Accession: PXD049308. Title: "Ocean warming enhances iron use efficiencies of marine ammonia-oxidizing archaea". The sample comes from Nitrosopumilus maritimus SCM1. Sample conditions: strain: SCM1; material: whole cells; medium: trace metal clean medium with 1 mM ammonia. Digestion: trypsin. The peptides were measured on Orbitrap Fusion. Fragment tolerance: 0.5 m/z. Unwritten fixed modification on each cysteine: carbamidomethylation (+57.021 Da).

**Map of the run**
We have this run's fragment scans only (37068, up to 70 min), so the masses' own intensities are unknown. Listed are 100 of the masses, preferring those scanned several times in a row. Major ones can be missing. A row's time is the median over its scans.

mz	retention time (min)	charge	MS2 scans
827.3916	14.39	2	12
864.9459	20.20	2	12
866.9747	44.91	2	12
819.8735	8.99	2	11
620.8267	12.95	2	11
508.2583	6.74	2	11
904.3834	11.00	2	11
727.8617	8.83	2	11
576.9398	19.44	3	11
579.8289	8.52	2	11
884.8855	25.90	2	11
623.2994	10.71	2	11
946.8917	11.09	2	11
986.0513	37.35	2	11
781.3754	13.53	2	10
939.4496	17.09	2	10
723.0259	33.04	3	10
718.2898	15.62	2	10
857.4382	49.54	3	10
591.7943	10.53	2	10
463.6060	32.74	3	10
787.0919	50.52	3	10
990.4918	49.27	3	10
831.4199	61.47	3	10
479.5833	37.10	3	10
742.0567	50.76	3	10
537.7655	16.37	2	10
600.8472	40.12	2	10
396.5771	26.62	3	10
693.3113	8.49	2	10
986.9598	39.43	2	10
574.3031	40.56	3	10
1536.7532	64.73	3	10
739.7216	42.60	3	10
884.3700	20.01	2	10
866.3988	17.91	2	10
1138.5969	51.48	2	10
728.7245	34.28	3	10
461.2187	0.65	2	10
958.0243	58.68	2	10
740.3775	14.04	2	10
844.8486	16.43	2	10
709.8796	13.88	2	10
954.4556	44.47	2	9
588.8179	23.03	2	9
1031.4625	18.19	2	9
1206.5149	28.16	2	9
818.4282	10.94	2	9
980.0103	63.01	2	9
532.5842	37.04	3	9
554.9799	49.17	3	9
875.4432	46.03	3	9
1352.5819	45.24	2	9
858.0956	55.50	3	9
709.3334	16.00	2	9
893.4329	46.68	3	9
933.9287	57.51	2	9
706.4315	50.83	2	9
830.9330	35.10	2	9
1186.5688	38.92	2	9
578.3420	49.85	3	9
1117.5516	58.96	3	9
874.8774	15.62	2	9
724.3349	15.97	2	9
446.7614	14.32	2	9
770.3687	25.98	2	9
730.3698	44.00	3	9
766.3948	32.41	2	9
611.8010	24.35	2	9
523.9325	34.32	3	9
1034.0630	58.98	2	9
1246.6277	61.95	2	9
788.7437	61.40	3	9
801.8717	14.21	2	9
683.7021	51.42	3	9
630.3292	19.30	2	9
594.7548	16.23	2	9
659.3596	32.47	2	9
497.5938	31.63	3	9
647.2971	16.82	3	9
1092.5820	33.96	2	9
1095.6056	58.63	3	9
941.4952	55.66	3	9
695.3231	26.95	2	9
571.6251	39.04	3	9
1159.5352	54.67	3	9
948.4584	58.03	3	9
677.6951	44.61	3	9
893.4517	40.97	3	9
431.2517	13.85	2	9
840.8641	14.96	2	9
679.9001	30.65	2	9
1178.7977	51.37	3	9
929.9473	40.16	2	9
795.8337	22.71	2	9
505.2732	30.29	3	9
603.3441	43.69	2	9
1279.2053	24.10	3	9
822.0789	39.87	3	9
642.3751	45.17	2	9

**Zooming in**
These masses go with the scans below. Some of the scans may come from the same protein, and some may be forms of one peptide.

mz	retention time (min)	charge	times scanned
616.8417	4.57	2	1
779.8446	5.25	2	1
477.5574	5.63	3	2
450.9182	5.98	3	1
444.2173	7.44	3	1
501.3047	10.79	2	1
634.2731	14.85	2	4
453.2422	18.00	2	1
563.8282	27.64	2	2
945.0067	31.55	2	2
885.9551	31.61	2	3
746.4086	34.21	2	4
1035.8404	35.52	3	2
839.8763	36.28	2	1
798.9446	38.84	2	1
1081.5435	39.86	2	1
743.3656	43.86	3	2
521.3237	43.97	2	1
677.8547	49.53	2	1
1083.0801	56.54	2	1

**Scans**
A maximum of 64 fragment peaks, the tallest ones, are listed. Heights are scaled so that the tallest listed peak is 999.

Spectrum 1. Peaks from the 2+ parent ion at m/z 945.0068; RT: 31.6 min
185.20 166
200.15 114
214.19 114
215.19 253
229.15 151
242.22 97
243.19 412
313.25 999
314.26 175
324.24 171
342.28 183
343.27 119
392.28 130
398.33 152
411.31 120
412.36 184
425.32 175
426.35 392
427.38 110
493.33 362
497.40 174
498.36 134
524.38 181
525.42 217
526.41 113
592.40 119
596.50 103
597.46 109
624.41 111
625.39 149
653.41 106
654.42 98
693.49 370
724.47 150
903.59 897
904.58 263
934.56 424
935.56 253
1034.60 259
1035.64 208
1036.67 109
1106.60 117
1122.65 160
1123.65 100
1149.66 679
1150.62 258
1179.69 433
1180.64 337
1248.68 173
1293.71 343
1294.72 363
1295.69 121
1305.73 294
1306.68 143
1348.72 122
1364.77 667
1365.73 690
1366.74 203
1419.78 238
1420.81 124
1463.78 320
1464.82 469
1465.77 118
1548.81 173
Putative peptide: LAQIVANGSTPLAEVYDK
ID confidence: secure
Matched peaks:
185.20 166 b2
200.15 114 ?
214.19 114 ?
215.19 253 ?
229.15 151 ?
242.22 97 ?
243.19 412 ?
313.25 999 b3
314.26 175 ?
324.24 171 ?
342.28 183 ?
343.27 119 ?
392.28 130 ?
398.33 152 a4
411.31 120 ?
412.36 184 ?
425.32 175 y3
426.35 392 b4
427.38 110 b4 M+1
493.33 362 ?
497.40 174 a5
498.36 134 ?
524.38 181 y4
525.42 217 b5
526.41 113 ?
592.40 119 ?
596.50 103 b6
597.46 109 ?
624.41 111 ?
625.39 149 ?
653.41 106 y5
654.42 98 ?
693.49 370 b7-NH3
724.47 150 y6
903.59 897 ?
904.58 263 ?
934.56 424 y8
935.56 253 y8 M+1
1034.60 259 b11-H2O
1035.64 208 ?
1036.67 109 ?
1106.60 117 ?
1122.65 160 y10
1123.65 100 y10 M+1
1149.66 679 ?
1150.62 258 ?
1179.69 433 y11
1180.64 337 y11 M+1
1248.68 173 ?
1293.71 343 y12
1294.72 363 ?
1295.69 121 ?
1305.73 294 ?
1306.68 143 ?
1348.72 122 b14-NH3
1364.77 667 y13
1365.73 690 b14
1366.74 203 b14 M+1
1419.78 238 ?
1420.81 124 ?
1463.78 320 y14
1464.82 469 b15
1465.77 118 b15 M+1
1548.81 173 ?

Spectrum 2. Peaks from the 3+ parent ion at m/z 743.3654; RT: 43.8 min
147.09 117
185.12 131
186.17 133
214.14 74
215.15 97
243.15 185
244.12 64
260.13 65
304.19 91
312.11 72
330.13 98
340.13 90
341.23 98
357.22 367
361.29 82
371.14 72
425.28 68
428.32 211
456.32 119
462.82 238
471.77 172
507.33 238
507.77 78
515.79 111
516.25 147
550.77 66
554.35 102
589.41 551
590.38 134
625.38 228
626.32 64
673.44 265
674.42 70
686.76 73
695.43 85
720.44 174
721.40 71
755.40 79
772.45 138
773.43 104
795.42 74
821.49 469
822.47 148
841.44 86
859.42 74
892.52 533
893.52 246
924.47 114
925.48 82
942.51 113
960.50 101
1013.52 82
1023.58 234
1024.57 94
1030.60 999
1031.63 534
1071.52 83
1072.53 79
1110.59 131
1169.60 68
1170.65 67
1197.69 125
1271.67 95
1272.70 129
Putative peptide: NPQTLAFSTASSMATMPMTLK
ID confidence: secure
Matched peaks:
147.09 117 y1
185.12 131 ?
186.17 133 ?
214.14 74 ?
215.15 97 ?
243.15 185 y2-NH3
244.12 64 ?
260.13 65 y2
304.19 91 ?
312.11 72 a3
330.13 98 ?
340.13 90 b3
341.23 98 ?
357.22 367 ?
361.29 82 y3
371.14 72 ?
425.28 68 ?
428.32 211 ?
456.32 119 ?
462.82 238 ?
471.77 172 ?
507.33 238 b10-H2O^2+
507.77 78 ?
515.79 111 ?
516.25 147 b10^2+
550.77 66 b11-H2O^2+
554.35 102 b5
589.41 551 y5
590.38 134 y5 M+1
625.38 228 b6
626.32 64 b6 M+1
673.44 265 ?
674.42 70 ?
686.76 73 ?
695.43 85 b14-H2O^2+
720.44 174 y6
721.40 71 y6 M+1
755.40 79 ?
772.45 138 b7
773.43 104 ?
795.42 74 ?
821.49 469 y7
822.47 148 y7 M+1
841.44 86 b8-H2O
859.42 74 b8
892.52 533 y8
893.52 246 y8 M+1
924.47 114 ?
925.48 82 ?
942.51 113 b9-H2O
960.50 101 b9
1013.52 82 b10-H2O
1023.58 234 y9
1024.57 94 y9 M+1
1030.60 999 ?
1031.63 534 ?
1071.52 83 ?
1072.53 79 ?
1110.59 131 y10
1169.60 68 ?
1170.65 67 ?
1197.69 125 y11
1271.67 95 ?
1272.70 129 ?

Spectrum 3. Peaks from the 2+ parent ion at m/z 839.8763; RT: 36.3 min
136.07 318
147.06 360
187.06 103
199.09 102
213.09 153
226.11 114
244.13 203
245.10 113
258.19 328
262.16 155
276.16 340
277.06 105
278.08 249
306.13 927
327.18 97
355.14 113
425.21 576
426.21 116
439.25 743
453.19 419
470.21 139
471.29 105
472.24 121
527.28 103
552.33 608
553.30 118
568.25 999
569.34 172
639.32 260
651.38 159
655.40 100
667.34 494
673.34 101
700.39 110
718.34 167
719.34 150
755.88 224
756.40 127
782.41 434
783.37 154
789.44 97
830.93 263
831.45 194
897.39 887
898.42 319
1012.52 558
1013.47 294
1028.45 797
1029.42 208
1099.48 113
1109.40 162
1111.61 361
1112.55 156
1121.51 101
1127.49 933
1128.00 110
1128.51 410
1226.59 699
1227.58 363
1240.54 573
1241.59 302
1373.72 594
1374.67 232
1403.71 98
Putative peptide: (pyro)-QGHFDVDDMVLYEK
ID confidence: secure
Matched peaks:
136.07 318 imm(Y)
147.06 360 y1
187.06 103 ?
199.09 102 ?
213.09 153 ?
226.11 114 ?
244.13 203 ?
245.10 113 ?
258.19 328 y2-H2O
262.16 155 ?
276.16 340 y2
277.06 105 ?
278.08 249 a3
306.13 927 b3
327.18 97 ?
355.14 113 ?
425.21 576 a4
426.21 116 ?
439.25 743 y3
453.19 419 b4
470.21 139 ?
471.29 105 ?
472.24 121 ?
527.28 103 ?
552.33 608 y4
553.30 118 y4 M+1
568.25 999 b5
569.34 172 b5 M+1
639.32 260 a6
651.38 159 y5
655.40 100 ?
667.34 494 b6
673.34 101 ?
700.39 110 ?
718.34 167 ?
719.34 150 ?
755.88 224 y12^2+
756.40 127 ?
782.41 434 y6
783.37 154 y6 M+1
789.44 97 ?
830.93 263 p-H2O^2+
831.45 194 ?
897.39 887 y7 or b8
898.42 319 ?
1012.52 558 y8
1013.47 294 y8 M+1
1028.45 797 b9
1029.42 208 b9 M+1
1099.48 113 a10
1109.40 162 b10-H2O
1111.61 361 y9
1112.55 156 y9 M+1
1121.51 101 ?
1127.49 933 b10
1128.00 110 ?
1128.51 410 ?
1226.59 699 y10
1227.58 363 y10 M+1
1240.54 573 b11
1241.59 302 b11 M+1
1373.72 594 y11
1374.67 232 y11 M+1
1403.71 98 b12

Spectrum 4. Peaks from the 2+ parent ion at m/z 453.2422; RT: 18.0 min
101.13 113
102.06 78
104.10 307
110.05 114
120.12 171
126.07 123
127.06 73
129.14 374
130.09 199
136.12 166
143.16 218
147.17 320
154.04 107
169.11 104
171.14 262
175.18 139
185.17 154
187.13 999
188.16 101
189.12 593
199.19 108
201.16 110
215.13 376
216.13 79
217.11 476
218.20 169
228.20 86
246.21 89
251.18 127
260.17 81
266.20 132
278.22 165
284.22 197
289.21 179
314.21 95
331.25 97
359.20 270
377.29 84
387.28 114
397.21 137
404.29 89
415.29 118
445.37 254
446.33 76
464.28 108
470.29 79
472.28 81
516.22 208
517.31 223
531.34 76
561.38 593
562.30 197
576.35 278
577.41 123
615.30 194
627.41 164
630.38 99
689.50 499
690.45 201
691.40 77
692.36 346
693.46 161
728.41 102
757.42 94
Putative peptide: SELMNLAK
ID confidence: secure
Matched peaks:
101.13 113 ?
102.06 78 ?
104.10 307 imm(M)
110.05 114 ?
120.12 171 ?
126.07 123 ?
127.06 73 ?
129.14 374 y1-H2O
130.09 199 ?
136.12 166 ?
143.16 218 ?
147.17 320 y1
154.04 107 ?
169.11 104 ?
171.14 262 ?
175.18 139 ?
185.17 154 ?
187.13 999 ?
188.16 101 ?
189.12 593 a2
199.19 108 b2-H2O
201.16 110 y2-NH3
215.13 376 ?
216.13 79 ?
217.11 476 b2
218.20 169 y2
228.20 86 ?
246.21 89 ?
251.18 127 ?
260.17 81 ?
266.20 132 ?
278.22 165 ?
284.22 197 ?
289.21 179 ?
314.21 95 y3-NH3
331.25 97 y3
359.20 270 ?
377.29 84 ?
387.28 114 ?
397.21 137 ?
404.29 89 ?
415.29 118 ?
445.37 254 y4
446.33 76 y4 M+1
464.28 108 ?
470.29 79 ?
472.28 81 ?
516.22 208 ?
517.31 223 ?
531.34 76 ?
561.38 593 ?
562.30 197 ?
576.35 278 y5
577.41 123 y5 M+1
615.30 194 ?
627.41 164 ?
630.38 99 ?
689.50 499 y6
690.45 201 y6 M+1
691.40 77 ?
692.36 346 ?
693.46 161 ?
728.41 102 ?
757.42 94 ?

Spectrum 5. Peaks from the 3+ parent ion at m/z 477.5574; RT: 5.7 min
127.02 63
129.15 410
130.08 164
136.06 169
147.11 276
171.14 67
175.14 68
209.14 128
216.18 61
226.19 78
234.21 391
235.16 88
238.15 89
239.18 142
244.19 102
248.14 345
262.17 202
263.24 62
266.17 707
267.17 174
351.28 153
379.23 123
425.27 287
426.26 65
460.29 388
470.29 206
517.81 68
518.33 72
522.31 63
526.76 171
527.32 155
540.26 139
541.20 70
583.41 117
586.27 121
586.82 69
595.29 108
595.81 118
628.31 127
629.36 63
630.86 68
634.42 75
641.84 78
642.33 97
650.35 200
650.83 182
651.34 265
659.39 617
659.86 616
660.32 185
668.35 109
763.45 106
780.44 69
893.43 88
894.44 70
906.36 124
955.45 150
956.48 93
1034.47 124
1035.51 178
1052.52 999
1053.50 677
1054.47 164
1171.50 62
Putative peptide: LGAHPGTEQDYDK
ID confidence: secure
Matched peaks:
127.02 63 ?
129.15 410 y1-H2O
130.08 164 ?
136.06 169 imm(Y)
147.11 276 y1
171.14 67 b2
175.14 68 ?
209.14 128 ?
216.18 61 ?
226.19 78 ?
234.21 391 ?
235.16 88 ?
238.15 89 ?
239.18 142 ?
244.19 102 y2-H2O
248.14 345 ?
262.17 202 y2
263.24 62 ?
266.17 707 ?
267.17 174 ?
351.28 153 a4
379.23 123 b4
425.27 287 y3
426.26 65 y3 M+1
460.29 388 ?
470.29 206 ?
517.81 68 y9-H2O^2+
518.33 72 ?
522.31 63 y4-H2O
526.76 171 y9^2+
527.32 155 ?
540.26 139 y4
541.20 70 ?
583.41 117 ?
586.27 121 y10-H2O^2+
586.82 69 ?
595.29 108 y10^2+
595.81 118 ?
628.31 127 ?
629.36 63 ?
630.86 68 y11^2+
634.42 75 b7
641.84 78 ?
642.33 97 ?
650.35 200 y5-H2O or y12-H2O^2+
650.83 182 ?
651.34 265 y5-NH3
659.39 617 y12^2+
659.86 616 ?
660.32 185 ?
668.35 109 y5
763.45 106 b8
780.44 69 y6-NH3
893.43 88 ?
894.44 70 ?
906.36 124 ?
955.45 150 y8
956.48 93 y8 M+1
1034.47 124 ?
1035.51 178 y9-NH3
1052.52 999 y9
1053.50 677 y9 M+1
1054.47 164 ?
1171.50 62 y10-H2O

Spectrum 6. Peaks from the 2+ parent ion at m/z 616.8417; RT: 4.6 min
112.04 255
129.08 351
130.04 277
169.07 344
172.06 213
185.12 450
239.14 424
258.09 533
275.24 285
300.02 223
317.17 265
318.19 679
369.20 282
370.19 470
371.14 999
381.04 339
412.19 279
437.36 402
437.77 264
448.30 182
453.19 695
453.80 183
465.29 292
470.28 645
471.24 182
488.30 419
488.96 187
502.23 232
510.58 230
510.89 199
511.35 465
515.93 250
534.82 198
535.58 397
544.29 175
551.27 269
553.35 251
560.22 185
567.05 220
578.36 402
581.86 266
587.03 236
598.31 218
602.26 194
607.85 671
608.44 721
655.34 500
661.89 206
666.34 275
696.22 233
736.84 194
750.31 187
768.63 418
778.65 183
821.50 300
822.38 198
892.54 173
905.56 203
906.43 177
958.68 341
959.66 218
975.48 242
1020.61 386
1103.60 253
Putative peptide: IVDHIKDHQK
ID confidence: secure
Matched peaks:
112.04 255 ?
129.08 351 y1-H2O
130.04 277 ?
169.07 344 ?
172.06 213 ?
185.12 450 a2
239.14 424 ?
258.09 533 ?
275.24 285 y2
300.02 223 ?
317.17 265 ?
318.19 679 ?
369.20 282 ?
370.19 470 ?
371.14 999 ?
381.04 339 ?
412.19 279 y3
437.36 402 ?
437.77 264 ?
448.30 182 ?
453.19 695 y7^2+
453.80 183 ?
465.29 292 b4
470.28 645 ?
471.24 182 ?
488.30 419 ?
488.96 187 ?
502.23 232 ?
510.58 230 ?
510.89 199 y8^2+
511.35 465 ?
515.93 250 ?
534.82 198 ?
535.58 397 ?
544.29 175 ?
551.27 269 ?
553.35 251 ?
560.22 185 ?
567.05 220 ?
578.36 402 b5
581.86 266 ?
587.03 236 ?
598.31 218 ?
602.26 194 ?
607.85 671 p-H2O^2+
608.44 721 ?
655.34 500 y5
661.89 206 ?
666.34 275 ?
696.22 233 ?
736.84 194 ?
750.31 187 ?
768.63 418 y6
778.65 183 ?
821.50 300 b7
822.38 198 b7 M+1
892.54 173 ?
905.56 203 y7
906.43 177 ?
958.68 341 b8
959.66 218 b8 M+1
975.48 242 ?
1020.61 386 y8
1103.60 253 ?

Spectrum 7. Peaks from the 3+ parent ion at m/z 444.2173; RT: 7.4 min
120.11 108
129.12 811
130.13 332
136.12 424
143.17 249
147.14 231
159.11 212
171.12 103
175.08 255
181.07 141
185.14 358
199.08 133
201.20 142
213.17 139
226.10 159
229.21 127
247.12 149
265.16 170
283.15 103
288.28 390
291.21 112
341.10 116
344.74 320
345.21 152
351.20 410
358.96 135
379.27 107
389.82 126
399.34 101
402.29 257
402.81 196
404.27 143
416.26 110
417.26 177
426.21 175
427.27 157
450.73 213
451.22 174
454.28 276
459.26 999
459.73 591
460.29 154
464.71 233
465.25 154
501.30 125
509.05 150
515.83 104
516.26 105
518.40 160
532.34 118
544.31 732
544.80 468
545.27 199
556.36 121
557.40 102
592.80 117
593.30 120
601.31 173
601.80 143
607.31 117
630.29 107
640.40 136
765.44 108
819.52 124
Putative peptide: ENGLNDRDELR
ID confidence: secure
Matched peaks:
120.11 108 ?
129.12 811 ?
130.13 332 ?
136.12 424 ?
143.17 249 ?
147.14 231 ?
159.11 212 ?
171.12 103 ?
175.08 255 y1
181.07 141 ?
185.14 358 ?
199.08 133 ?
201.20 142 ?
213.17 139 ?
226.10 159 b2-H2O
229.21 127 ?
247.12 149 ?
265.16 170 ?
283.15 103 b3-H2O
288.28 390 y2
291.21 112 ?
341.10 116 ?
344.74 320 y5^2+
345.21 152 ?
351.20 410 ?
358.96 135 ?
379.27 107 ?
389.82 126 ?
399.34 101 ?
402.29 257 y6^2+
402.81 196 ?
404.27 143 ?
416.26 110 ?
417.26 177 y3
426.21 175 ?
427.27 157 ?
450.73 213 ?
451.22 174 ?
454.28 276 ?
459.26 999 y7^2+
459.73 591 ?
460.29 154 ?
464.71 233 ?
465.25 154 ?
501.30 125 ?
509.05 150 ?
515.83 104 y8^2+
516.26 105 ?
518.40 160 ?
532.34 118 y4
544.31 732 y9^2+
544.80 468 ?
545.27 199 ?
556.36 121 ?
557.40 102 ?
592.80 117 ?
593.30 120 ?
601.31 173 y10^2+
601.80 143 ?
607.31 117 ?
630.29 107 ?
640.40 136 ?
765.44 108 ?
819.52 124 ?

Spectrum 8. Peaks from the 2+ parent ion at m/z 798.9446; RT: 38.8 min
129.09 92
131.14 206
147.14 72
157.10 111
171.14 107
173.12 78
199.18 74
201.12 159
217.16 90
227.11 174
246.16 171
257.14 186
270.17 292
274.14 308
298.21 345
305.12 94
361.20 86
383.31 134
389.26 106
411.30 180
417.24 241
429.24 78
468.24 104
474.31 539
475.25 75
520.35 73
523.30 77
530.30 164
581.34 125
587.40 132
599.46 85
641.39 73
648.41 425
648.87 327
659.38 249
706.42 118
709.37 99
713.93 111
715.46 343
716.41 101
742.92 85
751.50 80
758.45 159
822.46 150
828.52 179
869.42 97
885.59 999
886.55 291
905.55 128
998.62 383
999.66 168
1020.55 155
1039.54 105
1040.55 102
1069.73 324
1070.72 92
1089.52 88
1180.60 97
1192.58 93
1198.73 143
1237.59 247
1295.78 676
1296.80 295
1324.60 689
Putative peptide: GLMPEAIGIQIPTTR
ID confidence: secure
Matched peaks:
129.09 92 ?
131.14 206 ?
147.14 72 ?
157.10 111 y1-H2O
171.14 107 b2
173.12 78 ?
199.18 74 ?
201.12 159 ?
217.16 90 ?
227.11 174 ?
246.16 171 ?
257.14 186 ?
270.17 292 ?
274.14 308 a3
298.21 345 ?
305.12 94 ?
361.20 86 ?
383.31 134 ?
389.26 106 ?
411.30 180 ?
417.24 241 ?
429.24 78 ?
468.24 104 ?
474.31 539 y4
475.25 75 y4 M+1
520.35 73 ?
523.30 77 ?
530.30 164 ?
581.34 125 b6-H2O
587.40 132 y5
599.46 85 b6
641.39 73 ?
648.41 425 y12^2+
648.87 327 ?
659.38 249 ?
706.42 118 ?
709.37 99 ?
713.93 111 y13^2+
715.46 343 y6
716.41 101 y6 M+1
742.92 85 ?
751.50 80 b8-H2O
758.45 159 ?
822.46 150 ?
828.52 179 y7
869.42 97 ?
885.59 999 y8
886.55 291 y8 M+1
905.55 128 ?
998.62 383 y9
999.66 168 y9 M+1
1020.55 155 ?
1039.54 105 ?
1040.55 102 ?
1069.73 324 y10
1070.72 92 y10 M+1
1089.52 88 ?
1180.60 97 ?
1192.58 93 ?
1198.73 143 y11
1237.59 247 ?
1295.78 676 y12
1296.80 295 y12 M+1
1324.60 689 ?

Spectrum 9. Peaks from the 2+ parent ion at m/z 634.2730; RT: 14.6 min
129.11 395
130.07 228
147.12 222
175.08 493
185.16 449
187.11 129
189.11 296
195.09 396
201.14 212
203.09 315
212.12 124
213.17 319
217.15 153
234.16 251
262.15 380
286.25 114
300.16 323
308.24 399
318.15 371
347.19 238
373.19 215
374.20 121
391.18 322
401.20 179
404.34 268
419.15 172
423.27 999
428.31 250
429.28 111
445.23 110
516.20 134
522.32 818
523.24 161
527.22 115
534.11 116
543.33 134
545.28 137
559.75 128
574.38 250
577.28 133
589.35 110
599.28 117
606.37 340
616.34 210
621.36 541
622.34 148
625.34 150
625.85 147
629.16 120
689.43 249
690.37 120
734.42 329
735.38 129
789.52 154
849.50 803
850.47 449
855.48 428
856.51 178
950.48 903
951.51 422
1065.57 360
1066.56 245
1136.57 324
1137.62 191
Putative peptide: DSDTDLVMEDK
ID confidence: secure
Matched peaks:
129.11 395 y1-H2O
130.07 228 ?
147.12 222 y1
175.08 493 a2
185.16 449 b2-H2O
187.11 129 ?
189.11 296 ?
195.09 396 ?
201.14 212 ?
203.09 315 b2
212.12 124 ?
213.17 319 ?
217.15 153 ?
234.16 251 ?
262.15 380 y2
286.25 114 ?
300.16 323 b3-H2O
308.24 399 ?
318.15 371 b3
347.19 238 ?
373.19 215 y3-H2O
374.20 121 ?
391.18 322 y3
401.20 179 b4-H2O
404.34 268 ?
419.15 172 b4
423.27 999 ?
428.31 250 ?
429.28 111 ?
445.23 110 ?
516.20 134 b5-H2O
522.32 818 y4
523.24 161 y4 M+1
527.22 115 ?
534.11 116 b5
543.33 134 ?
545.28 137 ?
559.75 128 ?
574.38 250 ?
577.28 133 ?
589.35 110 ?
599.28 117 ?
606.37 340 ?
616.34 210 ?
621.36 541 y5
622.34 148 y5 M+1
625.34 150 p-H2O^2+
625.85 147 ?
629.16 120 ?
689.43 249 ?
690.37 120 ?
734.42 329 y6
735.38 129 y6 M+1
789.52 154 ?
849.50 803 y7
850.47 449 y7 M+1
855.48 428 ?
856.51 178 ?
950.48 903 y8
951.51 422 y8 M+1
1065.57 360 y9
1066.56 245 y9 M+1
1136.57 324 ?
1137.62 191 ?

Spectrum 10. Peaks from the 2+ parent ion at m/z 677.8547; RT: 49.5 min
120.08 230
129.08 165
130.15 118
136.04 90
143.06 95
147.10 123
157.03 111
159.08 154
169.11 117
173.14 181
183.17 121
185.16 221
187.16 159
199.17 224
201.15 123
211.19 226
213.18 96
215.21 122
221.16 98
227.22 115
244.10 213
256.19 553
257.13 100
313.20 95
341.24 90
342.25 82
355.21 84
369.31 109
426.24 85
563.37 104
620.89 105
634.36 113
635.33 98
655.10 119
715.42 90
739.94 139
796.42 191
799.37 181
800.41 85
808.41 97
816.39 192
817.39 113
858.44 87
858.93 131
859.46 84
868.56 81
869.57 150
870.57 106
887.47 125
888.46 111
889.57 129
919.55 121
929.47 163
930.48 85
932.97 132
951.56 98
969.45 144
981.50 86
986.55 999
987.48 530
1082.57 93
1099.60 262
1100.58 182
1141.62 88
Putative peptide: NPEKSFLASAYK
ID confidence: secure
Matched peaks:
120.08 230 imm(F)
129.08 165 y1-H2O
130.15 118 ?
136.04 90 imm(Y)
143.06 95 ?
147.10 123 y1
157.03 111 ?
159.08 154 ?
169.11 117 ?
173.14 181 ?
183.17 121 ?
185.16 221 ?
187.16 159 ?
199.17 224 ?
201.15 123 ?
211.19 226 ?
213.18 96 ?
215.21 122 ?
221.16 98 ?
227.22 115 ?
244.10 213 ?
256.19 553 ?
257.13 100 ?
313.20 95 a3
341.24 90 b3
342.25 82 ?
355.21 84 ?
369.31 109 ?
426.24 85 ?
563.37 104 ?
620.89 105 y11^2+
634.36 113 y6-H2O
635.33 98 ?
655.10 119 ?
715.42 90 ?
739.94 139 ?
796.42 191 ?
799.37 181 y7
800.41 85 y7 M+1
808.41 97 ?
816.39 192 b7
817.39 113 b7 M+1
858.44 87 ?
858.93 131 ?
859.46 84 ?
868.56 81 ?
869.57 150 ?
870.57 106 ?
887.47 125 b8
888.46 111 ?
889.57 129 ?
919.55 121 ?
929.47 163 ?
930.48 85 ?
932.97 132 ?
951.56 98 ?
969.45 144 ?
981.50 86 ?
986.55 999 ?
987.48 530 ?
1082.57 93 ?
1099.60 262 ?
1100.58 182 ?
1141.62 88 ?

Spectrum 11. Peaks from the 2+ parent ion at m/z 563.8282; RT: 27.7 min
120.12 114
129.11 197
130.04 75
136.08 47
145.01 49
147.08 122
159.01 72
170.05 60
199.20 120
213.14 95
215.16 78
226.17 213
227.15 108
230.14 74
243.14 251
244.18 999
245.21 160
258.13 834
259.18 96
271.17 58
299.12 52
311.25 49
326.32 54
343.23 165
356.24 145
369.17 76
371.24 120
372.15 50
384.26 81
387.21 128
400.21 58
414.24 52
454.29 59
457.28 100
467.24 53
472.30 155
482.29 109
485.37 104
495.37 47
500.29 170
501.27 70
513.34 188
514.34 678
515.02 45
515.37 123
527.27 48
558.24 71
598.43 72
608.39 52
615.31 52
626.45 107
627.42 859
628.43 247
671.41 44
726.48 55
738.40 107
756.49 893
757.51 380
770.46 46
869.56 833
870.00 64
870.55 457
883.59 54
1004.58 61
Putative peptide: SGILELGGGVPK
ID confidence: secure
Matched peaks:
120.12 114 ?
129.11 197 y1-H2O
130.04 75 ?
136.08 47 ?
145.01 49 b2
147.08 122 y1
159.01 72 ?
170.05 60 ?
199.20 120 ?
213.14 95 ?
215.16 78 ?
226.17 213 y2-H2O
227.15 108 ?
230.14 74 a3
243.14 251 ?
244.18 999 y2
245.21 160 ?
258.13 834 b3
259.18 96 ?
271.17 58 ?
299.12 52 ?
311.25 49 ?
326.32 54 y3-NH3
343.23 165 y3
356.24 145 ?
369.17 76 ?
371.24 120 b4
372.15 50 ?
384.26 81 ?
387.21 128 ?
400.21 58 y4
414.24 52 ?
454.29 59 ?
457.28 100 y5
467.24 53 ?
472.30 155 a5
482.29 109 b5-H2O
485.37 104 ?
495.37 47 ?
500.29 170 b5
501.27 70 b5 M+1
513.34 188 ?
514.34 678 y6
515.02 45 ?
515.37 123 ?
527.27 48 ?
558.24 71 ?
598.43 72 ?
608.39 52 ?
615.31 52 ?
626.45 107 ?
627.42 859 y7
628.43 247 y7 M+1
671.41 44 ?
726.48 55 ?
738.40 107 y8-H2O
756.49 893 y8
757.51 380 y8 M+1
770.46 46 ?
869.56 833 y9
870.00 64 ?
870.55 457 ?
883.59 54 b10
1004.58 61 ?

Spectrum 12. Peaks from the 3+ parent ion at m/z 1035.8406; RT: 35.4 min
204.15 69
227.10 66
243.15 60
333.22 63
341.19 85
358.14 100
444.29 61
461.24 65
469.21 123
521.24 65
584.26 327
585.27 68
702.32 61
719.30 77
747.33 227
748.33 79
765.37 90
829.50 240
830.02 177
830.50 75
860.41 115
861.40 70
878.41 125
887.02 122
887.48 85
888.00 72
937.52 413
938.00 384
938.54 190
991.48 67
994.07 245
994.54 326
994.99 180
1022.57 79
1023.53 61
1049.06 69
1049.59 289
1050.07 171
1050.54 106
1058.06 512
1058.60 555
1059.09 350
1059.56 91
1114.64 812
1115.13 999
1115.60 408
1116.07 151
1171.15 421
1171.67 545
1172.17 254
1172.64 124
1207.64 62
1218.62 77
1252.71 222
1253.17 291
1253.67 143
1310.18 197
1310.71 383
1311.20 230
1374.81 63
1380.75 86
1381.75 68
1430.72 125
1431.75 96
Putative peptide: EDGGQDYIIQITDARPDTGGLSGATLQEGK
ID confidence: secure
Matched peaks:
204.15 69 y2
227.10 66 b2-H2O
243.15 60 ?
333.22 63 y3
341.19 85 b4-H2O
358.14 100 ?
444.29 61 y4-NH3
461.24 65 y4
469.21 123 b5-H2O
521.24 65 ?
584.26 327 b6-H2O
585.27 68 ?
702.32 61 ?
719.30 77 ?
747.33 227 b7-H2O
748.33 79 ?
765.37 90 b7
829.50 240 y17^2+ or b15-H2O^2+
830.02 177 ?
830.50 75 ?
860.41 115 b8-H2O
861.40 70 ?
878.41 125 ?
887.02 122 y18^2+ or b16^2+
887.48 85 ?
888.00 72 ?
937.52 413 y19^2+
938.00 384 ?
938.54 190 ?
991.48 67 b9
994.07 245 y20^2+
994.54 326 ?
994.99 180 ?
1022.57 79 ?
1023.53 61 ?
1049.06 69 y21-H2O^2+
1049.59 289 ?
1050.07 171 ?
1050.54 106 ?
1058.06 512 y21^2+
1058.60 555 ?
1059.09 350 ?
1059.56 91 ?
1114.64 812 y22^2+
1115.13 999 ?
1115.60 408 ?
1116.07 151 ?
1171.15 421 y23^2+
1171.67 545 ?
1172.17 254 ?
1172.64 124 ?
1207.64 62 ?
1218.62 77 y13
1252.71 222 y24^2+
1253.17 291 ?
1253.67 143 ?
1310.18 197 y25^2+
1310.71 383 ?
1311.20 230 ?
1374.81 63 ?
1380.75 86 ?
1381.75 68 ?
1430.72 125 y15
1431.75 96 y15 M+1

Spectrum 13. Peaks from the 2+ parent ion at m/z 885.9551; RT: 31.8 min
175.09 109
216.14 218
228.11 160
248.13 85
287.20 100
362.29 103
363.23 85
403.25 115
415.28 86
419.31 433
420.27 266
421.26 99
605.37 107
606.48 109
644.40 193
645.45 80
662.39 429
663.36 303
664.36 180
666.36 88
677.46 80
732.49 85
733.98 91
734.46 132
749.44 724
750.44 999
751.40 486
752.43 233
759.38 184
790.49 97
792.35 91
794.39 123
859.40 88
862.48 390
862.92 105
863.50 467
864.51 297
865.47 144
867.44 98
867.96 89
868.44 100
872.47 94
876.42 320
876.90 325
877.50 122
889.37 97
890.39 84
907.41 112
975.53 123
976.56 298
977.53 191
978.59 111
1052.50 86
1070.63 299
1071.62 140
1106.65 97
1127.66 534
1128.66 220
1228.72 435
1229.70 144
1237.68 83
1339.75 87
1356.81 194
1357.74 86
Putative peptide: NTAQQTGPTLDQILDR
ID confidence: secure
Matched peaks:
175.09 109 y1
216.14 218 b2
228.11 160 ?
248.13 85 ?
287.20 100 b3
362.29 103 ?
363.23 85 ?
403.25 115 y3
415.28 86 b4
419.31 433 ?
420.27 266 ?
421.26 99 ?
605.37 107 ?
606.48 109 ?
644.40 193 y5 or b6
645.45 80 ?
662.39 429 ?
663.36 303 ?
664.36 180 ?
666.36 88 ?
677.46 80 ?
732.49 85 ?
733.98 91 ?
734.46 132 ?
749.44 724 ?
750.44 999 ?
751.40 486 ?
752.43 233 ?
759.38 184 y6
790.49 97 ?
792.35 91 ?
794.39 123 ?
859.40 88 ?
862.48 390 ?
862.92 105 ?
863.50 467 ?
864.51 297 ?
865.47 144 ?
867.44 98 ?
867.96 89 ?
868.44 100 ?
872.47 94 y7
876.42 320 ?
876.90 325 p-H2O^2+
877.50 122 ?
889.37 97 ?
890.39 84 ?
907.41 112 ?
975.53 123 ?
976.56 298 ?
977.53 191 ?
978.59 111 ?
1052.50 86 ?
1070.63 299 y9
1071.62 140 y9 M+1
1106.65 97 ?
1127.66 534 y10
1128.66 220 y10 M+1
1228.72 435 y11
1229.70 144 y11 M+1
1237.68 83 b12-H2O
1339.75 87 y12-NH3
1356.81 194 y12
1357.74 86 y12 M+1

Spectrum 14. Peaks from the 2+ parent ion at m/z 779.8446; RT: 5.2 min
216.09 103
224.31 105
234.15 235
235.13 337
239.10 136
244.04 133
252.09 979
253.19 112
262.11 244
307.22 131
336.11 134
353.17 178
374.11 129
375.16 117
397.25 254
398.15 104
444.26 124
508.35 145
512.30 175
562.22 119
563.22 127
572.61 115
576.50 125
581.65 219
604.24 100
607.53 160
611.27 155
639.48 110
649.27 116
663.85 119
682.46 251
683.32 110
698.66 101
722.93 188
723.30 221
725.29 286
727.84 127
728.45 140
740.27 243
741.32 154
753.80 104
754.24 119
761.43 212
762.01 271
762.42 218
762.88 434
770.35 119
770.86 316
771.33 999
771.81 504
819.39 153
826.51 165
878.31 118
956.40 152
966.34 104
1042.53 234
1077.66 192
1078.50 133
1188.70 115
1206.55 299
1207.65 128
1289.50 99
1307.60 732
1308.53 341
Putative peptide: NHTEEEHGIDYSK
ID confidence: secure
Matched peaks:
216.09 103 ?
224.31 105 ?
234.15 235 y2 or b2-H2O
235.13 337 b2-NH3
239.10 136 ?
244.04 133 ?
252.09 979 b2
253.19 112 ?
262.11 244 ?
307.22 131 ?
336.11 134 b3-NH3
353.17 178 b3
374.11 129 ?
375.16 117 ?
397.25 254 y3
398.15 104 ?
444.26 124 ?
508.35 145 ?
512.30 175 y4
562.22 119 ?
563.22 127 ?
572.61 115 ?
576.50 125 ?
581.65 219 ?
604.24 100 ?
607.53 160 ?
611.27 155 b5
639.48 110 ?
649.27 116 ?
663.85 119 ?
682.46 251 y6
683.32 110 y6 M+1
698.66 101 ?
722.93 188 y12^2+
723.30 221 b6-NH3
725.29 286 ?
727.84 127 ?
728.45 140 ?
740.27 243 b6
741.32 154 ?
753.80 104 ?
754.24 119 ?
761.43 212 ?
762.01 271 ?
762.42 218 ?
762.88 434 ?
770.35 119 ?
770.86 316 ?
771.33 999 p-H2O^2+
771.81 504 p-NH3^2+
819.39 153 y7
826.51 165 ?
878.31 118 ?
956.40 152 ?
966.34 104 ?
1042.53 234 ?
1077.66 192 ?
1078.50 133 ?
1188.70 115 ?
1206.55 299 y10
1207.65 128 y10 M+1
1289.50 99 ?
1307.60 732 y11
1308.53 341 y11 M+1

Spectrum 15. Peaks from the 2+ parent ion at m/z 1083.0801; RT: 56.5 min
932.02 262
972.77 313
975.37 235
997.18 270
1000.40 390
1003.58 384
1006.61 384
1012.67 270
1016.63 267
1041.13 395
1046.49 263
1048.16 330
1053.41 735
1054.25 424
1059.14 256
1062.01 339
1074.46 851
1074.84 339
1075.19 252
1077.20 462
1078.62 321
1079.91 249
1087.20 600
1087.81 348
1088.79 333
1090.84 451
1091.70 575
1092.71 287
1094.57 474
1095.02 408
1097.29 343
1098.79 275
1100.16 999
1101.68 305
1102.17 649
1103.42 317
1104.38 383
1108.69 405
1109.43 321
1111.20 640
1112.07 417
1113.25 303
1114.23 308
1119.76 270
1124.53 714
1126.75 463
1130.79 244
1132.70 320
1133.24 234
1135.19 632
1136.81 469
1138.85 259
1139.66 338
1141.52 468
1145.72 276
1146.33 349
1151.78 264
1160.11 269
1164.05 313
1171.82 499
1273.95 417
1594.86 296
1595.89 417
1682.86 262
Putative peptide: VSLAISPQIFSSDFLDNALK
ID confidence: uncertain
Matched peaks:
932.02 262 ?
972.77 313 ?
975.37 235 ?
997.18 270 ?
1000.40 390 ?
1003.58 384 ?
1006.61 384 ?
1012.67 270 ?
1016.63 267 ?
1041.13 395 ?
1046.49 263 ?
1048.16 330 ?
1053.41 735 ?
1054.25 424 ?
1059.14 256 ?
1062.01 339 ?
1074.46 851 p-H2O^2+
1074.84 339 ?
1075.19 252 ?
1077.20 462 ?
1078.62 321 ?
1079.91 249 ?
1087.20 600 ?
1087.81 348 ?
1088.79 333 ?
1090.84 451 ?
1091.70 575 ?
1092.71 287 ?
1094.57 474 ?
1095.02 408 ?
1097.29 343 ?
1098.79 275 ?
1100.16 999 ?
1101.68 305 ?
1102.17 649 ?
1103.42 317 ?
1104.38 383 ?
1108.69 405 ?
1109.43 321 y10
1111.20 640 ?
1112.07 417 ?
1113.25 303 ?
1114.23 308 ?
1119.76 270 ?
1124.53 714 ?
1126.75 463 ?
1130.79 244 ?
1132.70 320 ?
1133.24 234 ?
1135.19 632 ?
1136.81 469 ?
1138.85 259 ?
1139.66 338 ?
1141.52 468 ?
1145.72 276 ?
1146.33 349 ?
1151.78 264 ?
1160.11 269 ?
1164.05 313 ?
1171.82 499 ?
1273.95 417 ?
1594.86 296 y14
1595.89 417 ?
1682.86 262 ?

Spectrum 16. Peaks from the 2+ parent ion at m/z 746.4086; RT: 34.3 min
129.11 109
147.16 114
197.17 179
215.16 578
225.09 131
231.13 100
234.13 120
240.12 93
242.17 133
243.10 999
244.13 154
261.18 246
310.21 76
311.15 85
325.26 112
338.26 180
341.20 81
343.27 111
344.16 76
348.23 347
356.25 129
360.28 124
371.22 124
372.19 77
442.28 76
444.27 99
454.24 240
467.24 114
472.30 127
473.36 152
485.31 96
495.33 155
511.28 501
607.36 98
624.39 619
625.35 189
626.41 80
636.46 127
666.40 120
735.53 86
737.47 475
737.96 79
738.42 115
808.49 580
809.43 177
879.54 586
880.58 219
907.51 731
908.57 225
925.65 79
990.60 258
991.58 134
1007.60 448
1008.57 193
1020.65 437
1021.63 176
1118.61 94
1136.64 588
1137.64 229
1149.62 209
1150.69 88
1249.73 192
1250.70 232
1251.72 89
Putative peptide: ELLEQAAILYNSK
ID confidence: secure
Matched peaks:
129.11 109 y1-H2O
147.16 114 y1
197.17 179 ?
215.16 578 a2
225.09 131 b2-H2O
231.13 100 ?
234.13 120 y2
240.12 93 ?
242.17 133 ?
243.10 999 b2
244.13 154 ?
261.18 246 ?
310.21 76 ?
311.15 85 ?
325.26 112 ?
338.26 180 b3-H2O
341.20 81 ?
343.27 111 ?
344.16 76 ?
348.23 347 y3
356.25 129 b3
360.28 124 ?
371.22 124 ?
372.19 77 ?
442.28 76 ?
444.27 99 ?
454.24 240 ?
467.24 114 b4-H2O
472.30 127 ?
473.36 152 ?
485.31 96 b4
495.33 155 ?
511.28 501 y4
607.36 98 y5-NH3
624.39 619 y5
625.35 189 y5 M+1
626.41 80 ?
636.46 127 ?
666.40 120 b6-H2O
735.53 86 ?
737.47 475 ?
737.96 79 ?
738.42 115 ?
808.49 580 y7
809.43 177 y7 M+1
879.54 586 y8
880.58 219 y8 M+1
907.51 731 ?
908.57 225 ?
925.65 79 ?
990.60 258 y9-NH3
991.58 134 y9-NH3 M+1
1007.60 448 y9
1008.57 193 y9 M+1
1020.65 437 ?
1021.63 176 ?
1118.61 94 y10-H2O
1136.64 588 y10
1137.64 229 y10 M+1
1149.62 209 ?
1150.69 88 ?
1249.73 192 y11
1250.70 232 ?
1251.72 89 ?

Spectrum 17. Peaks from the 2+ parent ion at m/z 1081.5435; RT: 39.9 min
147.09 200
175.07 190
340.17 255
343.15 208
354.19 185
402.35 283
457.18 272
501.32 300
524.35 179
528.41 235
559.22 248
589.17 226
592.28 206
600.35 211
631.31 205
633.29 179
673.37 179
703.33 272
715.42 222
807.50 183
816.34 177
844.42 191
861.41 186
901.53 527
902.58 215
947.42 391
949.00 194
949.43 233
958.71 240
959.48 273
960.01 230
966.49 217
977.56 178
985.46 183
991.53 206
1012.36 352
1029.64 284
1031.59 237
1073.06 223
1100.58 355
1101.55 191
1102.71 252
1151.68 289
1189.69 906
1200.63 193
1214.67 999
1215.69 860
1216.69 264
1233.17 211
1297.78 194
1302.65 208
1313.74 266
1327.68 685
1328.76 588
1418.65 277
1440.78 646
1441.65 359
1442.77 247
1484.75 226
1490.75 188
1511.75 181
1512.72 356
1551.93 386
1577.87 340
Putative peptide: EIEGEYLINAQGEDVVAGVR at M+1
ID confidence: probable
Close rivals: ELDVQSGMISACAVITGSPVK, outside chance
Another sequence also explains some of the peaks.
Matched peaks, taking the likeliest candidate:
147.09 200 ?
175.07 190 y1
340.17 255 ?
343.15 208 ?
354.19 185 b3-H2O
402.35 283 y4
457.18 272 ?
501.32 300 y5
524.35 179 ?
528.41 235 ?
559.22 248 ?
589.17 226 ?
592.28 206 ?
600.35 211 y6
631.31 205 ?
633.29 179 ?
673.37 179 ?
703.33 272 b6-H2O
715.42 222 y7
807.50 183 ?
816.34 177 b7-H2O
844.42 191 y8
861.41 186 ?
901.53 527 y9
902.58 215 y9 M+1
947.42 391 b8
949.00 194 ?
949.43 233 ?
958.71 240 ?
959.48 273 ?
960.01 230 y18^2+
966.49 217 ?
977.56 178 ?
985.46 183 ?
991.53 206 ?
1012.36 352 ?
1029.64 284 y10
1031.59 237 ?
1073.06 223 ?
1100.58 355 y11
1101.55 191 y11 M+1
1102.71 252 ?
1151.68 289 ?
1189.69 906 ?
1200.63 193 ?
1214.67 999 y12
1215.69 860 y12 M+1
1216.69 264 ?
1233.17 211 ?
1297.78 194 ?
1302.65 208 ?
1313.74 266 ?
1327.68 685 y13
1328.76 588 y13 M+1
1418.65 277 a13
1440.78 646 y14
1441.65 359 y14 M+1
1442.77 247 ?
1484.75 226 ?
1490.75 188 ?
1511.75 181 ?
1512.72 356 ?
1551.93 386 ?
1577.87 340 ?

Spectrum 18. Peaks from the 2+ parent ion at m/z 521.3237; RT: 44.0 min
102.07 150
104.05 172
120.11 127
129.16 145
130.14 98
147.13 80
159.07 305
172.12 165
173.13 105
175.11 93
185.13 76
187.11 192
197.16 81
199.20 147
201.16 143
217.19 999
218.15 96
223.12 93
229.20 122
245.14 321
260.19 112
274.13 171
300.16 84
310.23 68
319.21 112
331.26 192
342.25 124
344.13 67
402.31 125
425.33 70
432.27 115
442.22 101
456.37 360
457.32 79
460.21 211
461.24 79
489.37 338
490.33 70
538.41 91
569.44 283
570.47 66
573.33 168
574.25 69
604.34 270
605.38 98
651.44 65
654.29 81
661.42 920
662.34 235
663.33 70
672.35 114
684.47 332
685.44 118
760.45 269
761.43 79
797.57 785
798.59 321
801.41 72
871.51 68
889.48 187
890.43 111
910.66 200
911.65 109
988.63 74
Putative peptide: MLLDLPVLK
ID confidence: secure
Matched peaks:
102.07 150 ?
104.05 172 ?
120.11 127 ?
129.16 145 y1-H2O
130.14 98 ?
147.13 80 y1
159.07 305 ?
172.12 165 ?
173.13 105 ?
175.11 93 ?
185.13 76 ?
187.11 192 ?
197.16 81 ?
199.20 147 ?
201.16 143 ?
217.19 999 a2
218.15 96 ?
223.12 93 ?
229.20 122 ?
245.14 321 b2
260.19 112 y2
274.13 171 ?
300.16 84 ?
310.23 68 ?
319.21 112 ?
331.26 192 ?
342.25 124 y3-NH3
344.13 67 ?
402.31 125 ?
425.33 70 ?
432.27 115 ?
442.22 101 ?
456.37 360 y4
457.32 79 y4 M+1
460.21 211 ?
461.24 79 ?
489.37 338 ?
490.33 70 ?
538.41 91 ?
569.44 283 y5
570.47 66 y5 M+1
573.33 168 ?
574.25 69 ?
604.34 270 ?
605.38 98 ?
651.44 65 ?
654.29 81 ?
661.42 920 ?
662.34 235 ?
663.33 70 ?
672.35 114 ?
684.47 332 y6
685.44 118 y6 M+1
760.45 269 ?
761.43 79 ?
797.57 785 y7
798.59 321 y7 M+1
801.41 72 ?
871.51 68 ?
889.48 187 ?
890.43 111 ?
910.66 200 y8
911.65 109 y8 M+1
988.63 74 ?

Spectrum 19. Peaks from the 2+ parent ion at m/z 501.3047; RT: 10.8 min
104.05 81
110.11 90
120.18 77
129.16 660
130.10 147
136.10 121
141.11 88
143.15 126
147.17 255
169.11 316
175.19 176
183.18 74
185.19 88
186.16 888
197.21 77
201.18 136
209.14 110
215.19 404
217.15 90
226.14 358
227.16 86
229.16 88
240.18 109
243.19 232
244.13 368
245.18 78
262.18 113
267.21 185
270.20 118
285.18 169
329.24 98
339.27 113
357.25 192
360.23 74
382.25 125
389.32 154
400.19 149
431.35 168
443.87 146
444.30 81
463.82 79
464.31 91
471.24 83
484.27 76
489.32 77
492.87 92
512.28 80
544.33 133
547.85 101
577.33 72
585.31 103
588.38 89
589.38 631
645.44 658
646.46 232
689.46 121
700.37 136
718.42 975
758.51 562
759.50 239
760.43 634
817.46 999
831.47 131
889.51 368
Putative peptide: DKITLANVK
ID confidence: secure
Matched peaks:
104.05 81 ?
110.11 90 ?
120.18 77 ?
129.16 660 y1-H2O
130.10 147 ?
136.10 121 ?
141.11 88 ?
143.15 126 ?
147.17 255 y1
169.11 316 ?
175.19 176 ?
183.18 74 ?
185.19 88 ?
186.16 888 ?
197.21 77 ?
201.18 136 ?
209.14 110 ?
215.19 404 ?
217.15 90 ?
226.14 358 b2-H2O
227.16 86 ?
229.16 88 y2-NH3
240.18 109 ?
243.19 232 ?
244.13 368 b2
245.18 78 ?
262.18 113 ?
267.21 185 ?
270.20 118 ?
285.18 169 ?
329.24 98 a3
339.27 113 b3-H2O
357.25 192 b3
360.23 74 y3
382.25 125 ?
389.32 154 ?
400.19 149 ?
431.35 168 y4
443.87 146 y8^2+
444.30 81 ?
463.82 79 ?
464.31 91 ?
471.24 83 ?
484.27 76 ?
489.32 77 ?
492.87 92 ?
512.28 80 ?
544.33 133 y5
547.85 101 ?
577.33 72 ?
585.31 103 ?
588.38 89 ?
589.38 631 ?
645.44 658 y6
646.46 232 y6 M+1
689.46 121 ?
700.37 136 ?
718.42 975 ?
758.51 562 y7
759.50 239 y7 M+1
760.43 634 ?
817.46 999 ?
831.47 131 ?
889.51 368 ?

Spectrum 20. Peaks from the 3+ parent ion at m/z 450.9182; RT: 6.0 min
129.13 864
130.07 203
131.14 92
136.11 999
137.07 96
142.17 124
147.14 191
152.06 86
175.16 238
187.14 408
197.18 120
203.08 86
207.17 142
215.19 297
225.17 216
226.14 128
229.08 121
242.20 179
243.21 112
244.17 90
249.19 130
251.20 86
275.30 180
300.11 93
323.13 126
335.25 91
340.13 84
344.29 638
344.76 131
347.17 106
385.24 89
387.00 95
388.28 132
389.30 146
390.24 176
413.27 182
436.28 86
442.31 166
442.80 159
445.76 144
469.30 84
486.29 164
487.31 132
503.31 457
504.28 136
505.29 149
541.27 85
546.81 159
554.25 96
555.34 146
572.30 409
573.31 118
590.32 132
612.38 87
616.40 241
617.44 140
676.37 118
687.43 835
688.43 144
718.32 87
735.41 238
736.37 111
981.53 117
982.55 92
Putative peptide: KLQSDYLNNKK
ID confidence: secure
Matched peaks:
129.13 864 y1-H2O
130.07 203 ?
131.14 92 ?
136.11 999 imm(Y)
137.07 96 ?
142.17 124 ?
147.14 191 y1
152.06 86 ?
175.16 238 ?
187.14 408 ?
197.18 120 ?
203.08 86 ?
207.17 142 ?
215.19 297 ?
225.17 216 b2-NH3
226.14 128 ?
229.08 121 ?
242.20 179 b2
243.21 112 ?
244.17 90 ?
249.19 130 ?
251.20 86 ?
275.30 180 y2
300.11 93 ?
323.13 126 ?
335.25 91 ?
340.13 84 ?
344.29 638 ?
344.76 131 ?
347.17 106 ?
385.24 89 ?
387.00 95 ?
388.28 132 ?
389.30 146 y3
390.24 176 y6^2+
413.27 182 ?
436.28 86 ?
442.31 166 ?
442.80 159 ?
445.76 144 ?
469.30 84 ?
486.29 164 y4-NH3
487.31 132 ?
503.31 457 y4
504.28 136 y4 M+1
505.29 149 ?
541.27 85 ?
546.81 159 ?
554.25 96 ?
555.34 146 y9^2+ or b5-NH3
572.30 409 b5
573.31 118 b5 M+1
590.32 132 ?
612.38 87 ?
616.40 241 y5
617.44 140 ?
676.37 118 ?
687.43 835 ?
688.43 144 ?
718.32 87 ?
735.41 238 b6
736.37 111 b6 M+1
981.53 117 y8
982.55 92 y8 M+1

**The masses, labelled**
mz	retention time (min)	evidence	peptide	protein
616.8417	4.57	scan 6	IVDHIKDHQK	adkA
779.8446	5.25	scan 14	NHTEEEHGIDYSK	DUF1059 domain-containing protein (A9A334)
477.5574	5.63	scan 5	LGAHPGTEQDYDK	Thiamine biosynthesis ATP pyrophosphatase-like protein (A9A539)
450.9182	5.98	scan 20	KLQSDYLNNKK	Probable deoxyhypusine synthase 2 (A9A2B3)
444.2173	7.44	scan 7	ENGLNDRDELR	adkA
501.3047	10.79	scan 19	DKITLANVK	adkA
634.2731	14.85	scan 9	DSDTDLVMEDK	Uncharacterized protein (A9A5D9)
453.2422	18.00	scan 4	SELMNLAK	Thiamine biosynthesis ATP pyrophosphatase-like protein (A9A539)
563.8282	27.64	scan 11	SGILELGGGVPK	Probable deoxyhypusine synthase 2 (A9A2B3)
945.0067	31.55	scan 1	LAQIVANGSTPLAEVYDK	von Willebrand factor type A (A9A4V8)
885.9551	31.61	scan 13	NTAQQTGPTLDQILDR	Probable deoxyhypusine synthase 2 (A9A2B3)
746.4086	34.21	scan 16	ELLEQAAILYNSK	Probable deoxyhypusine synthase 2 (A9A2B3)
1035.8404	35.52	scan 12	EDGGQDYIIQITDARPDTGGLSGATLQEGK	Probable deoxyhypusine synthase 2 (A9A2B3)
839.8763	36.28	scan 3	(pyro)-QGHFDVDDMVLYEK	Probable deoxyhypusine synthase 2 (A9A2B3)
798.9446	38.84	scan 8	GLMPEAIGIQIPTTR	von Willebrand factor type A (A9A4V8)
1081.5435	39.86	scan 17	EIEGEYLINAQGEDVVAGVR at M+1	pyruvate, phosphate dikinase (A9A2D6)
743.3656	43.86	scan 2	NPQTLAFSTASSMATMPMTLK	Sodium:dicarboxylate symporter (A9A4L1)
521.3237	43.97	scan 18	MLLDLPVLK	Uncharacterized protein (A9A5D9)
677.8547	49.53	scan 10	NPEKSFLASAYK	Probable deoxyhypusine synthase 2 (A9A2B3)
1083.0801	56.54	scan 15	VSLAISPQIFSSDFLDNALK (uncertain)	Thiamine biosynthesis ATP pyrophosphatase-like protein (A9A539), if the peptide is right

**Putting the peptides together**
- Scans 1 and 8: 2 peptides of von Willebrand factor type A (Nmar_1516, A9A4V8). These scans cover residues 273-287 and 416-433 of its 520 residues.
- Scans 3, 10, 11, 12, 13, 16 and 20: 7 peptides of Probable deoxyhypusine synthase 2 (Nmar_0928, A9A2B3). These scans cover residues 106-119, 174-185, 221-233, 235-292 and 344-354 of its 354 residues.
- Scans 4 and 5: 2 peptides of Thiamine biosynthesis ATP pyrophosphatase-like protein (Nmar_0048, A9A539). These scans cover residues 151-163 and 229-236 of its 387 residues. Scan 15 may belong here too.
- Scans 6, 7 and 19: 3 peptides of Adenylate kinase (adkA, A9A5A0). These scans cover residues 24-33, 50-60 and 140-148 of its 192 residues.
- Scans 9 and 18: 2 peptides of Uncharacterized protein (Nmar_0442, A9A5D9). These scans cover residues 1-9 and 18-28 of its 103 residues.